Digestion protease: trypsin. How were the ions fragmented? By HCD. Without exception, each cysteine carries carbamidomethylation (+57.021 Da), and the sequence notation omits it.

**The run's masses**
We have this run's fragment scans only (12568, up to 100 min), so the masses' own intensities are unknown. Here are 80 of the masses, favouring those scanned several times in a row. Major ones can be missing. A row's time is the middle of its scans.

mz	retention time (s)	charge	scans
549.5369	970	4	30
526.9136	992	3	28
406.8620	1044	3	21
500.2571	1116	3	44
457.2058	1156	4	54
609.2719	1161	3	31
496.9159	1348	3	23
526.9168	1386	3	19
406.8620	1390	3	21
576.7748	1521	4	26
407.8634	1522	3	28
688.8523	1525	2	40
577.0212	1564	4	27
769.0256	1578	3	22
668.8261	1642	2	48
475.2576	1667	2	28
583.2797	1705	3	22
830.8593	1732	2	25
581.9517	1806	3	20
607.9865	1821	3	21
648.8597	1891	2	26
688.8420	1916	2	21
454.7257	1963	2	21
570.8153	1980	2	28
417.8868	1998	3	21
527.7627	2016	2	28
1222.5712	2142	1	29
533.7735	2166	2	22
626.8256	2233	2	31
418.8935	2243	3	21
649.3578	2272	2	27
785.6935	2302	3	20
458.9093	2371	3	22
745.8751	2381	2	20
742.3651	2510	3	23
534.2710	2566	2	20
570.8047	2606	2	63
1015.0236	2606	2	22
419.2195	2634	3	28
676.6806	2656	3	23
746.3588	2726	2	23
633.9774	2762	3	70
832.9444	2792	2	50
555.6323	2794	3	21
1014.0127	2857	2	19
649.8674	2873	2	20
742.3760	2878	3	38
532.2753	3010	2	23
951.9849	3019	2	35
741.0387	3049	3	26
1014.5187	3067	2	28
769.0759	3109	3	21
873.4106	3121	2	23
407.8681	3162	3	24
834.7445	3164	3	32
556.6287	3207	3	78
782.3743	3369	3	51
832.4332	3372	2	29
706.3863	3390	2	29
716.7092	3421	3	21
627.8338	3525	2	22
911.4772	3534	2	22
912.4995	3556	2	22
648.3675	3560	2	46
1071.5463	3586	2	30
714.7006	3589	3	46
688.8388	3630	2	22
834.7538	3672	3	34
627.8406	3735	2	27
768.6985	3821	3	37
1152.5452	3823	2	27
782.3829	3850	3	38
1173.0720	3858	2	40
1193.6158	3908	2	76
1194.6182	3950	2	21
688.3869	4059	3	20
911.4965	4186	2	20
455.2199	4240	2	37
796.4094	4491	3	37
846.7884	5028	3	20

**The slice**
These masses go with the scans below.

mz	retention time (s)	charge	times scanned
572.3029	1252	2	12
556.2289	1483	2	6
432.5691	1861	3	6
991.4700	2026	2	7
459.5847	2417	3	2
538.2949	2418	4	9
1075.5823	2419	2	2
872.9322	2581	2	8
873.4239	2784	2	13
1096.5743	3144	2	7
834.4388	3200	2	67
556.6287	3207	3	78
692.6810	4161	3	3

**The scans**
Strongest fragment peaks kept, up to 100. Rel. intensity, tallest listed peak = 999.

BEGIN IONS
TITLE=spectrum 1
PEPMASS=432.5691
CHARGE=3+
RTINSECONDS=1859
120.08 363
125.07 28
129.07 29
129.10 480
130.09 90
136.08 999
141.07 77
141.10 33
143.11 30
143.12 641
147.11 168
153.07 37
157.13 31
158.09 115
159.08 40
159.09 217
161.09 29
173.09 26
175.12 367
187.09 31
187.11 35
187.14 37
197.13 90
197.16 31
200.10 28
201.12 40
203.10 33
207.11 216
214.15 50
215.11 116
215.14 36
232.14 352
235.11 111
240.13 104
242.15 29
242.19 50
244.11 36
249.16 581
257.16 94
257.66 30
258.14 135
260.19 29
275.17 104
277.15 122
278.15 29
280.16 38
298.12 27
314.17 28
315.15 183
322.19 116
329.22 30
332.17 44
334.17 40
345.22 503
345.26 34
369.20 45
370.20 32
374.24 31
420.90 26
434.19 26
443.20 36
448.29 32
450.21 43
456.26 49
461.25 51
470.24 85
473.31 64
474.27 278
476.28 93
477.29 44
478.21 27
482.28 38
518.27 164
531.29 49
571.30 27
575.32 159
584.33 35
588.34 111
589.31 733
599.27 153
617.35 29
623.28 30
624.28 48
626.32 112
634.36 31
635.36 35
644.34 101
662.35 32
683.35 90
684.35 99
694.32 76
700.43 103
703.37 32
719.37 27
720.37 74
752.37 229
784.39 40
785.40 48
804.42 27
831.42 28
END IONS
Proposed sequence: KLSFTGSTEIGR
P(correct): 95%
Lower-ranked matches: none in contention
What each peak is: y3 at 345.22, y1 at 175.12, imm. F at 120.08, y2 at 232.14, y4 at 474.27, y5 at 575.32, y2-NH3 at 215.11, y1-NH3 at 158.09, y6-H2O at 644.34, b4 at 476.28, b2 at 242.19, y4-H2O at 456.26, b5-H2O 2+ at 280.16, b7-H2O at 703.37, a4 at 448.29, y6 at 662.35, b6 at 634.36, b3 at 329.22, y7 at 719.37, b8-H2O at 804.42

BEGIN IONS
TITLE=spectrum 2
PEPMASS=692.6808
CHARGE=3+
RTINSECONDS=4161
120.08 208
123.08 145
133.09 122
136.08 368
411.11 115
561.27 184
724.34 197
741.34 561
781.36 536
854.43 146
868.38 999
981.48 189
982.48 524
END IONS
Proposed sequence: unassigned

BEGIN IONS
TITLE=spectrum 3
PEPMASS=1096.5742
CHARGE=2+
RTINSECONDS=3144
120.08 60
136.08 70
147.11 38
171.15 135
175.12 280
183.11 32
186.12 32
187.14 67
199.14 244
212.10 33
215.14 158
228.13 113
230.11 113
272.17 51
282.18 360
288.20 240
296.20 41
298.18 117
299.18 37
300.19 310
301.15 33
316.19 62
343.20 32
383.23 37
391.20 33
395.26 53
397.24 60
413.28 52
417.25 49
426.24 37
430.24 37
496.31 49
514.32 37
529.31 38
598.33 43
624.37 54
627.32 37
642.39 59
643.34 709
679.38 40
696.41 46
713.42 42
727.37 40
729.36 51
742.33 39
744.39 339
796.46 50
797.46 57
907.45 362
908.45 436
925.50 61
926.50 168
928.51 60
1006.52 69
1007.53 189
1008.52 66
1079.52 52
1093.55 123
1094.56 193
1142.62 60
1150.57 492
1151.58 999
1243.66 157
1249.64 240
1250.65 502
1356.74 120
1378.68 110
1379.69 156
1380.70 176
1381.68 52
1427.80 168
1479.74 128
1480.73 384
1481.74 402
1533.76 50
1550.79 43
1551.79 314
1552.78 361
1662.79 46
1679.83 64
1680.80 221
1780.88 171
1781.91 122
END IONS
Proposed sequence: VVTLTQATEVGSVYTPEEIR
P(correct): 99%
Lower-ranked matches: none in contention
What each peak is: y5 at 643.34, y10 at 1150.57, y7 at 907.45, b3-H2O at 282.18, y6 at 744.39, b3 at 300.19, y1 at 175.12, b2 at 199.14, y2 at 288.20, y11 at 1249.64, y12 2nd isotope at 1380.70, b9-NH3 at 926.50, internal TL at 215.14, y12 isotope at 1379.69, a2 at 171.15, y13 at 1479.74, y9 at 1093.55, internal TLT-H2O at 298.18, internal TQ at 230.11, y12 at 1378.68, imm. Y at 136.08, y8 at 1006.52, internal TL-CO at 187.14, internal TLT at 316.19, b9-H2O at 925.50, b6 at 642.39, b6-H2O at 624.37, b4-H2O at 395.26, b4 at 413.28, y14-NH3 at 1533.76, b8-H2O at 796.46, y3 at 417.25, b5-H2O at 496.31, y14 at 1550.79, b7 at 713.42, y6-NH3 at 727.37, b5 at 514.32, internal TQ-H2O at 212.10, internal TQA at 301.15

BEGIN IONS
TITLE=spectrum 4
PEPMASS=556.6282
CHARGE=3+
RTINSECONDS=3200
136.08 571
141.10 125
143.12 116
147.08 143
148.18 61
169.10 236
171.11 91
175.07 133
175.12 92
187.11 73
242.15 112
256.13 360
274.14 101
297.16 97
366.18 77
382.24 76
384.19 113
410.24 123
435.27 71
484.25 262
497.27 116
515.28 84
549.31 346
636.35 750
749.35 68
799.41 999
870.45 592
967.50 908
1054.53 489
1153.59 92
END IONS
Proposed sequence: SSVAGIVSPAYSNFIR
P(correct): 99%
Lower-ranked matches: none in contention
What each peak is: y6 at 799.41, y8 at 967.50, y5 at 636.35, y7 at 870.45, imm. Y at 136.08, y9 at 1054.53, b3-H2O at 256.13, y4 at 549.31, y8 2+ at 484.25, internal PA at 169.10, a2 at 147.08, b2 at 175.07, internal PA-CO at 141.10, internal VA-CO at 143.12, b6-H2O at 497.27, b5-H2O at 384.19, internal AGI at 242.15, b3 at 274.14, y10 at 1153.59, y1 at 175.12, internal VA at 171.11, b6 at 515.28, internal SV at 187.11, y3 at 435.27

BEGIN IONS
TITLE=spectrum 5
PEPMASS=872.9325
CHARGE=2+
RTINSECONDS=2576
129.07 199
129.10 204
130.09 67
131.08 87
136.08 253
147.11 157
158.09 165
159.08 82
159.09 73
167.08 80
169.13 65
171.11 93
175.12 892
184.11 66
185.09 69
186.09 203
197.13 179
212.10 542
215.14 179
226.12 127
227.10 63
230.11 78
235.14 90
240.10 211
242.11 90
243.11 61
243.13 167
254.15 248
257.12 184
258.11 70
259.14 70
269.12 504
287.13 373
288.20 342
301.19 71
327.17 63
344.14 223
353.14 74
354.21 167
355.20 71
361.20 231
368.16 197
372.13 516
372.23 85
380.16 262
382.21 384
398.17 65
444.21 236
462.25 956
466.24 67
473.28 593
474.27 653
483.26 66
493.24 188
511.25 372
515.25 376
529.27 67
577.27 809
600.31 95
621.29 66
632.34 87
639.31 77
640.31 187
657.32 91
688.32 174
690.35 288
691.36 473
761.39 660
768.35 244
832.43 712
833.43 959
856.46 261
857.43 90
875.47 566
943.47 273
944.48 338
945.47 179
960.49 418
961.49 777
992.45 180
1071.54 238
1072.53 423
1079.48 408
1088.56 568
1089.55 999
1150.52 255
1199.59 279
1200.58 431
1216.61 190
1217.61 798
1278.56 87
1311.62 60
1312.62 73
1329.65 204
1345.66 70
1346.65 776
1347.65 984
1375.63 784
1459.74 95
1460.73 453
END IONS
Proposed sequence: GAGTLEQQQAAIDTWR
P(correct): 99%
Lower-ranked matches: none in contention
What each peak is: y3 at 462.25, y1 at 175.12, y4 at 577.27, y7 at 832.43, y6 at 761.39, y9 at 1088.56, internal AGT-H2O at 212.10, b4-H2O at 269.12, y8 at 960.49, b5-H2O at 382.21, b4 at 287.13, b6-H2O at 511.25, y5 at 690.35, y10-NH3 at 1199.59, b8-NH3 at 768.35, y2 at 361.20, b3 at 186.09, b2 at 129.07, y10 at 1216.61, a3 at 158.09, b7 at 657.32, internal AGT at 230.11, b7-H2O at 639.31, imm. W at 159.09, a4 at 259.14, y11 at 1345.66, b6 at 529.27

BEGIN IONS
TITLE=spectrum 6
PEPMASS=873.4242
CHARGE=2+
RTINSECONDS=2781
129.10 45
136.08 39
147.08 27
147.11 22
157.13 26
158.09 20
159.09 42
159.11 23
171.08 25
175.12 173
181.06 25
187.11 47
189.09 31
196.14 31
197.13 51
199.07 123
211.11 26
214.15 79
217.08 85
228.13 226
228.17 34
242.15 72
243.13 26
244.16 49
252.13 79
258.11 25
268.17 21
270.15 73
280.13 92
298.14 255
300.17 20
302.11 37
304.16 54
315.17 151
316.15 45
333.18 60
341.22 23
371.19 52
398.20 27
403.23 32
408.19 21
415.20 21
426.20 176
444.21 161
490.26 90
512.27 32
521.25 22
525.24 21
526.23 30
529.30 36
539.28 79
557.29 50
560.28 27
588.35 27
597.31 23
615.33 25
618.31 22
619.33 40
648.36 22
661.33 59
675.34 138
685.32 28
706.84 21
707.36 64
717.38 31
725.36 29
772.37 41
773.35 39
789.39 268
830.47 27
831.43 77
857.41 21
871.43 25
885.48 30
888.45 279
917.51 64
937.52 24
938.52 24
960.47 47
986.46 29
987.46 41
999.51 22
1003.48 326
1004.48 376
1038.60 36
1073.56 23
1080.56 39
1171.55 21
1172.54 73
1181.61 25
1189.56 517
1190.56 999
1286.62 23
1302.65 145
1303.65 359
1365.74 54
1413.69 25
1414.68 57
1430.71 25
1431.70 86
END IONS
Proposed sequence: ESVQIWDVNGQSVER
P(correct): 99%
Lower-ranked matches: none in contention
What each peak is: y10 at 1189.56, y9 isotope at 1004.48, y9 at 1003.48, y8 at 888.45, y7 at 789.39, b3-H2O at 298.14, internal VQ at 228.13, b4-H2O at 426.20, y1 at 175.12, b4 at 444.21, internal SVQ at 315.17, y11 at 1302.65, y6 at 675.34, b2-H2O at 199.07, y4 at 490.26, b2 at 217.08, internal QI-CO at 214.15, b5-H2O at 539.28, y10-NH3 at 1172.54, internal QI at 242.15, y2 at 304.16, b5 at 557.29, internal SV at 187.11, imm. W at 159.09, y7-NH3 at 772.37, internal WD at 302.11, a5 at 529.30, y3 at 403.23, a2 at 189.09, y9-NH3 at 986.46, b6-H2O at 725.36, y8-NH3 at 871.43, y12-NH3 at 1413.69, y12 at 1430.71, internal SV-CO at 159.11, internal VQI at 341.22, internal IWD at 415.20, y10-H2O at 1171.55, y12-H2O 2+ at 706.84, y1-NH3 at 158.09, internal IW at 300.17

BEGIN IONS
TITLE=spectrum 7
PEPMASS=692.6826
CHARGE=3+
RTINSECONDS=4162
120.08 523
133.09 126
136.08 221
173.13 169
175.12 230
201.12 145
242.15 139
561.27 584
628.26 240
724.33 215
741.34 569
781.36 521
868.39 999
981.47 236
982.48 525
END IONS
Proposed sequence: no peptide assigned

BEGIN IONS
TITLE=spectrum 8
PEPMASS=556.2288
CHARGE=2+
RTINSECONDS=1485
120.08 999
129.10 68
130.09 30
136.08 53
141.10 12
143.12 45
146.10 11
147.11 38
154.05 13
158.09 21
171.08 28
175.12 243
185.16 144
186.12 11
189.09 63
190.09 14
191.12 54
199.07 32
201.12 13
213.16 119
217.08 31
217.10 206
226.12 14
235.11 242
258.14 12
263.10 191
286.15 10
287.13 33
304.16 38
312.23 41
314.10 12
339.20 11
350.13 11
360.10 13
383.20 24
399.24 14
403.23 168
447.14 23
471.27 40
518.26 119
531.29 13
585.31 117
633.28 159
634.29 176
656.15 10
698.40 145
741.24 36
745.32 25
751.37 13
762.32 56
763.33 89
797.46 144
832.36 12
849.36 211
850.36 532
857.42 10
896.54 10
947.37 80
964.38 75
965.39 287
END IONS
Proposed sequence: FDSEDDVER
P(correct): 99%
Lower-ranked matches: none in contention
What each peak is: imm. F at 120.08, y1 at 175.12, a2 at 235.11, y7 at 849.36, b2 at 263.10, y3 at 403.23, y5 at 633.28, y4 at 518.26, y8 at 964.38, internal SE-CO at 189.09, y6 at 762.32, y2 at 304.16, y2-NH3 at 287.13, internal SE-H2O at 199.07, internal SE at 217.08, internal DSED at 447.14, y1-NH3 at 158.09, internal EDD at 360.10, b3 at 350.13, y2-H2O at 286.15

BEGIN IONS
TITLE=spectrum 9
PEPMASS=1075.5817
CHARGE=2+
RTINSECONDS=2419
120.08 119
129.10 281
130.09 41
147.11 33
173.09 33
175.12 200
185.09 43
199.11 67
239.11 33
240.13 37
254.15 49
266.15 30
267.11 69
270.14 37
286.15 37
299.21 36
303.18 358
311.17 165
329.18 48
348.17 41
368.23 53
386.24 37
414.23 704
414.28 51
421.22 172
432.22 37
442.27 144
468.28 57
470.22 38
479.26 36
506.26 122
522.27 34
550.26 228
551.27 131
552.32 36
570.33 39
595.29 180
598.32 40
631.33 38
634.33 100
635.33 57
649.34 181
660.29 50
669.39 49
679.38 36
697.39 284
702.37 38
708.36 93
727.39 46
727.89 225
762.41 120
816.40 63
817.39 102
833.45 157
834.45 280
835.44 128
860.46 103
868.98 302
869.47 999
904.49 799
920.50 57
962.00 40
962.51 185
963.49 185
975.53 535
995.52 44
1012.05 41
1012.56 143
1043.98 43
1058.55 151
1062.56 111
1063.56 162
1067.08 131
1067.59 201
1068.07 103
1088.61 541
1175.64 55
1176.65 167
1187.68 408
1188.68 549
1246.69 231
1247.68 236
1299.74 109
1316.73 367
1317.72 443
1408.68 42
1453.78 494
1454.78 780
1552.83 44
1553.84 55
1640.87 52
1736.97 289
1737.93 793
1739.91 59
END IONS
Proposed sequence: KVADPSVHEVLAPVIYEQR
P(correct): 99%
Lower-ranked matches: none in contention
What each peak is: y7 at 904.49, y12 isotope at 1454.78, b4 at 414.23, y10 isotope at 1188.68, y9 at 1088.61, y8 at 975.53, y12 at 1453.78, y11 isotope at 1317.72, y10 at 1187.68, y11 at 1316.73, y2 at 303.18, y15 2+ at 868.98, b7 at 697.39, b8 at 834.45, b12 isotope at 1247.68, b12 at 1246.69, precursor-NH3 2+ isotope at 1067.59, y1 at 175.12, b9 at 963.49, internal PSVHEV at 649.34, y4 at 595.29, internal PSVH at 421.22, precursor-NH3 2+ at 1067.08, b10 at 1062.56, y15-NH3 2+ at 860.46, y5 at 708.36, internal HE at 267.11, y13 isotope at 1553.84, b11 at 1175.64, a7 at 669.39, y12 2+ at 727.39, y13 at 1552.83, internal PS at 185.09, y17 2+ at 962.00, b6 at 598.32, a6 at 570.33, y3 at 432.22, y2-NH3 at 286.15, a4 at 386.24, b7-H2O at 679.38, internal HEVL at 479.26, b3 at 299.21, internal HE-CO at 239.11

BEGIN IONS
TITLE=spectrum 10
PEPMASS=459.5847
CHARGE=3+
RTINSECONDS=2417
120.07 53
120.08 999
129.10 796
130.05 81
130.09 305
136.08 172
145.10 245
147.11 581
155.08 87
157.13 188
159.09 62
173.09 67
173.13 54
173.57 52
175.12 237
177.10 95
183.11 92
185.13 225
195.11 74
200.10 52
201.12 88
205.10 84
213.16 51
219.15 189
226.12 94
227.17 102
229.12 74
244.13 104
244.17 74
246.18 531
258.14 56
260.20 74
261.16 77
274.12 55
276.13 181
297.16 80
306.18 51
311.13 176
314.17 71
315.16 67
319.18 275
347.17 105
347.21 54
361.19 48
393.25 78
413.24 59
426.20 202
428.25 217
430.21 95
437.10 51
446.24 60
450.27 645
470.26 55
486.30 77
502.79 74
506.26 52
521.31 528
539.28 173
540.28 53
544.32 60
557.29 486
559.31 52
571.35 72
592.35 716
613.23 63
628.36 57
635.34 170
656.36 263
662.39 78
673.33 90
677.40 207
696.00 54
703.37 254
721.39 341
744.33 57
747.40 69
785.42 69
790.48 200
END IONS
Proposed sequence: DKALEVEAAGFVK
P(correct): 99%
Lower-ranked matches: none in contention
What each peak is: imm. F at 120.08, y1-H2O at 129.10, y6 at 592.35, y4 at 450.27, y1 at 147.11, y2 at 246.18, y5 at 521.31, b5 at 557.29, y7 at 721.39, y1-NH3 at 130.09, b6 at 656.36, y7-H2O at 703.37, internal AL at 185.13, b4 at 428.25, internal AL-CO at 157.13, internal AGF at 276.13, b5-H2O at 539.28, internal AAGF at 347.17, b2 at 244.13, internal GF-CO at 177.10, b2-H2O at 226.12, internal EV-CO at 201.12, internal GF at 205.10, b3-H2O at 297.16, y3 at 393.25, y5 2+ at 261.16, internal EV at 229.12, internal ALE at 314.17, b7 at 785.42, b3 at 315.16, internal ALEV at 413.24, a6 at 628.36, b5-NH3 at 540.28, internal AAG at 200.10

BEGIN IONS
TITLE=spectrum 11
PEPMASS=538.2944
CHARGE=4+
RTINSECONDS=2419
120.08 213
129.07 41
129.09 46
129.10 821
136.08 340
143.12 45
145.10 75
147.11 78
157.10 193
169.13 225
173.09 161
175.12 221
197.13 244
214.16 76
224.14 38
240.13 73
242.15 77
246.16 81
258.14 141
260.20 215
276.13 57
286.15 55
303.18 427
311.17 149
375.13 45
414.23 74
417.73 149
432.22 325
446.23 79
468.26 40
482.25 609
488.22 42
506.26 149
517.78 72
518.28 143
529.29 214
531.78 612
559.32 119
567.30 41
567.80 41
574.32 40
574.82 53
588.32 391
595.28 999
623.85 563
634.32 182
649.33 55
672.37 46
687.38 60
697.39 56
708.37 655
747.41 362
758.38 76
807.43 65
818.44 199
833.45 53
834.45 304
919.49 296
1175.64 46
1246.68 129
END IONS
Same neutral mass as scan 9, in a different charge state and at about the same time. Recurring here: scan 9's b8, b11, b12, y1, y2, y3, y4 and y5.
Proposed sequence: KVADPSVHEVLAPVIYEQR
P(correct): 99%
Lower-ranked matches: none in contention
What each peak is: y4 at 595.28, y5 at 708.37, b10 2+ at 531.78, b9 2+ at 482.25, b12 2+ at 623.85, y2 at 303.18, b11 2+ at 588.32, imm. Y at 136.08, y3 at 432.22, b8 at 834.45, internal PV at 197.13, internal PV-CO at 169.13, y1 at 175.12, b8 2+ at 417.73, y13 3+ at 518.28, b12 at 1246.68, b4 at 414.23, y6 at 807.43, b7 at 697.39, internal PSVHEV at 649.33, y2-NH3 at 286.15, b11 at 1175.64, b13 2+ at 672.37

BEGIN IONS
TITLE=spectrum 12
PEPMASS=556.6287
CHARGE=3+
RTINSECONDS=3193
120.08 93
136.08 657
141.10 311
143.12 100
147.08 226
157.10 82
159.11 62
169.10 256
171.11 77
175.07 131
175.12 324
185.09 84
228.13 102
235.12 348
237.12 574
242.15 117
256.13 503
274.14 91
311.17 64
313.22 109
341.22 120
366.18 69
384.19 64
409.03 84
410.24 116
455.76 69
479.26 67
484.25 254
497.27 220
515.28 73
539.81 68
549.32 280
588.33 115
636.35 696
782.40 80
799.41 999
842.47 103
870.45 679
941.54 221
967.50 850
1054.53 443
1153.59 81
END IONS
The same precursor as scan 4 and at about the same time. The peaks in common include scan 4's y4, y5, y6, y7, y8, y8 2+, y9 and y10.
Proposed sequence: SSVAGIVSPAYSNFIR
P(correct): 99%
Lower-ranked matches: none in contention
What each peak is: y6 at 799.41, y8 at 967.50, y5 at 636.35, y7 at 870.45, imm. Y at 136.08, b3-H2O at 256.13, y9 at 1054.53, y1 at 175.12, internal PA-CO at 141.10, y4 at 549.32, internal PA at 169.10, y8 2+ at 484.25, a2 at 147.08, b6-H2O at 497.27, b2 at 175.07, internal VAGI at 341.22, internal AGI at 242.15, internal VAG at 228.13, internal VA-CO at 143.12, imm. F at 120.08, b3 at 274.14, internal SP at 185.09, internal SP-CO at 157.10, y10 at 1153.59, internal VA at 171.11, b6 at 515.28, b5-H2O at 384.19

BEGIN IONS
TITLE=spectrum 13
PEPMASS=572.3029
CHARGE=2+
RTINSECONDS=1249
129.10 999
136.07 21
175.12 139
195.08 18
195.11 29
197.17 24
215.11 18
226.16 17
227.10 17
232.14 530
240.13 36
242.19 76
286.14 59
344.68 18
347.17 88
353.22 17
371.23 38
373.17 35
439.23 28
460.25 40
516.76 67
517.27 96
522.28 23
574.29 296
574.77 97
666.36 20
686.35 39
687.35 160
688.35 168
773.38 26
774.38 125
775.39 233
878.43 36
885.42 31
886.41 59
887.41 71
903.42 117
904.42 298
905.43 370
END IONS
Proposed sequence: LKESPEIN(deam)GR
P(correct): 98%
Lower-ranked matches: none in contention
What each peak is: y2 at 232.14, y1 at 175.12, y3 at 347.17, b2 at 242.19, internal IN(deam)G at 286.14, y4 at 460.25, y6 at 686.35, b3 at 371.23, y7 at 773.38, y2-NH3 at 215.11, b3-H2O at 353.22

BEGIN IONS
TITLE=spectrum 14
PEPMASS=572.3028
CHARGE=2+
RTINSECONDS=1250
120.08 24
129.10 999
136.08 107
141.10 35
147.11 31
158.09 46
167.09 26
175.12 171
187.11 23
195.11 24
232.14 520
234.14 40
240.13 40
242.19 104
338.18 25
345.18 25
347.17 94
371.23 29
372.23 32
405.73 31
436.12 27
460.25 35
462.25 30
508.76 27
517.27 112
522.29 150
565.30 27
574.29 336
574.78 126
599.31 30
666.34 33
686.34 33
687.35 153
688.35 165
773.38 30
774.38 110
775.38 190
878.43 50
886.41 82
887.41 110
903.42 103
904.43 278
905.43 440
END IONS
Same precursor as scan 13 and at about the same time. Shared peaks include that scan's b2, b3, y1, y2, y3, y4, y6 and y7.
Proposed sequence: LKESPEIN(deam)GR
P(correct): 98%
Lower-ranked matches: none in contention
What each peak is: y2 at 232.14, y1 at 175.12, b2 at 242.19, y3 at 347.17, y1-NH3 at 158.09, y4 at 460.25, y6 at 686.34, b6-H2O at 666.34, y7 at 773.38, b3 at 371.23, internal KES at 345.18

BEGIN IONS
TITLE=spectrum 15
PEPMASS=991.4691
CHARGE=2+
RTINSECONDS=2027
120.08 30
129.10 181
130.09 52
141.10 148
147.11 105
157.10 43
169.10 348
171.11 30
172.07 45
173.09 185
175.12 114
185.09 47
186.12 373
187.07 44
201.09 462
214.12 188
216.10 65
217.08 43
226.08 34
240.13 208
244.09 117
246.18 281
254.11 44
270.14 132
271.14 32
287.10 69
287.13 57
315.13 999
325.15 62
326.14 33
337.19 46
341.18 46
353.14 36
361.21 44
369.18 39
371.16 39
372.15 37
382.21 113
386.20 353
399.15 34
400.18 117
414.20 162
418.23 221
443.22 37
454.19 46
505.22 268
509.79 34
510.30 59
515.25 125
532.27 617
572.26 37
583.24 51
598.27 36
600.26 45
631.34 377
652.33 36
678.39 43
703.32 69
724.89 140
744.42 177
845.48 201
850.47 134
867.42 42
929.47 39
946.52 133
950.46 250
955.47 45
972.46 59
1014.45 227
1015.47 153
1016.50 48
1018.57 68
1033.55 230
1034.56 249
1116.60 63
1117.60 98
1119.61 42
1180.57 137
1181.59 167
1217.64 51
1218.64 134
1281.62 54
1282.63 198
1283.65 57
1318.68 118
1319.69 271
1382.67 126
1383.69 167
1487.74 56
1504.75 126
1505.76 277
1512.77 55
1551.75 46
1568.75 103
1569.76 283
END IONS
Proposed sequence: AENVGETTM(ox)STTLVNGDVK
P(correct): 99%
Lower-ranked matches: none in contention
What each peak is: b3 at 315.13, y5 at 532.27, b2 at 201.09, y6 at 631.34, internal NV-CO at 186.12, a4 at 386.20, y2 at 246.18, y10 isotope at 1034.56, y10 at 1033.55, y4 at 418.23, y8 at 845.48, internal NV at 214.12, a2 at 173.09, y1-H2O at 129.10, y7 at 744.42, b4 at 414.20, y9 at 946.52, y13 at 1382.67, y15-CH4SO at 1504.75, y5-NH3 at 515.25, y13-CH4SO at 1318.68, internal ENVG at 400.18, internal EN at 244.09, y1 at 147.11, y15 at 1568.75, internal NGD at 287.10, internal EN-CO at 216.10, a3 at 287.13, y1-NH3 at 130.09, y12-CH4SO at 1217.64, b6-NH3 at 583.24, b5-NH3 at 454.19, internal NG at 172.07, b6 at 600.26, internal GE at 187.07, y3 at 361.21, internal VG at 157.10, a6 at 572.26, internal EN-H2O at 226.08

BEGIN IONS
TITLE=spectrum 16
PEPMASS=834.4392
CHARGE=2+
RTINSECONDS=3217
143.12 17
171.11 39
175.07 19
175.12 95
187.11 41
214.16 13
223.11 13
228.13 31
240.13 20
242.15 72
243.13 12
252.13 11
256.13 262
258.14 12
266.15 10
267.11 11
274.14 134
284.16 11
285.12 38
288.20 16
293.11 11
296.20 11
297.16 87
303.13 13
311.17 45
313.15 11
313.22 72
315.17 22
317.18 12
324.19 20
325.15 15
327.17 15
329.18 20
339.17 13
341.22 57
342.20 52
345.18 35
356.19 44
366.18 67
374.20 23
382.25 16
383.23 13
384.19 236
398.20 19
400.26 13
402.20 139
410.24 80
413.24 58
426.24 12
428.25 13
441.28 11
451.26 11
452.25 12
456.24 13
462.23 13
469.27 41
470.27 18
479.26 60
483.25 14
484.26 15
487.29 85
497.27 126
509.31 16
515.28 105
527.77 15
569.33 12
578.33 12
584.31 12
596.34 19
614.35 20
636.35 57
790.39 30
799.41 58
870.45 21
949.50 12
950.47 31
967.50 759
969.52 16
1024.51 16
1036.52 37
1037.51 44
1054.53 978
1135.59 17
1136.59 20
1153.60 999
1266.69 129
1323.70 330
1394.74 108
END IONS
The same neutral mass as scan 12, in a different charge state and at about the same time. Recurring here: scan 12's y1, y5, y6, y7, y8, y8 2+, y9 and y10.
Proposed sequence: SSVAGIVSPAYSNFIR
P(correct): 99%
Lower-ranked matches: none in contention
What each peak is: y10 at 1153.60, y9 at 1054.53, y8 at 967.50, y12 at 1323.70, b3-H2O at 256.13, b5-H2O at 384.19, b5 at 402.20, b3 at 274.14, y11 at 1266.69, b6-H2O at 497.27, y13 at 1394.74, b6 at 515.28, y1 at 175.12, a6 at 487.29, internal AGI at 242.15, y6 at 799.41, internal VAGI at 341.22, y5 at 636.35, y9-NH3 at 1037.51, internal SV at 187.11, internal VA at 171.11, y9-H2O at 1036.52, b4 at 345.18, y8-NH3 at 950.47, internal VAG at 228.13, a5 at 374.20, internal SVAG at 315.17, y7 at 870.45, b7 at 614.35, internal SVA-H2O at 240.13, b7-H2O at 596.34, b2 at 175.07, y10-H2O at 1135.59, internal VA-CO at 143.12, y2 at 288.20, y8 2+ at 484.26, b4-H2O at 327.17, y9 2+ at 527.77, internal SNFI at 462.23, y8-H2O at 949.50, internal SVA at 258.14, internal VSP at 284.16

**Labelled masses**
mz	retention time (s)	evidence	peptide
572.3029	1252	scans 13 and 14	LKESPEIN(deam)GR
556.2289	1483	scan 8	FDSEDDVER
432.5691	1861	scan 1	KLSFTGSTEIGR
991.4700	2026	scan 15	AENVGETTM(ox)STTLVNGDVK
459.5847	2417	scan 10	DKALEVEAAGFVK
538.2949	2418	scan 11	KVADPSVHEVLAPVIYEQR
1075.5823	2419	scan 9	KVADPSVHEVLAPVIYEQR
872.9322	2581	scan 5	GAGTLEQQQAAIDTWR
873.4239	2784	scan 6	ESVQIWDVNGQSVER
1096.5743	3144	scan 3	VVTLTQATEVGSVYTPEEIR
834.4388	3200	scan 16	SSVAGIVSPAYSNFIR
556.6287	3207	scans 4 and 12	SSVAGIVSPAYSNFIR
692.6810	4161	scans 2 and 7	unknown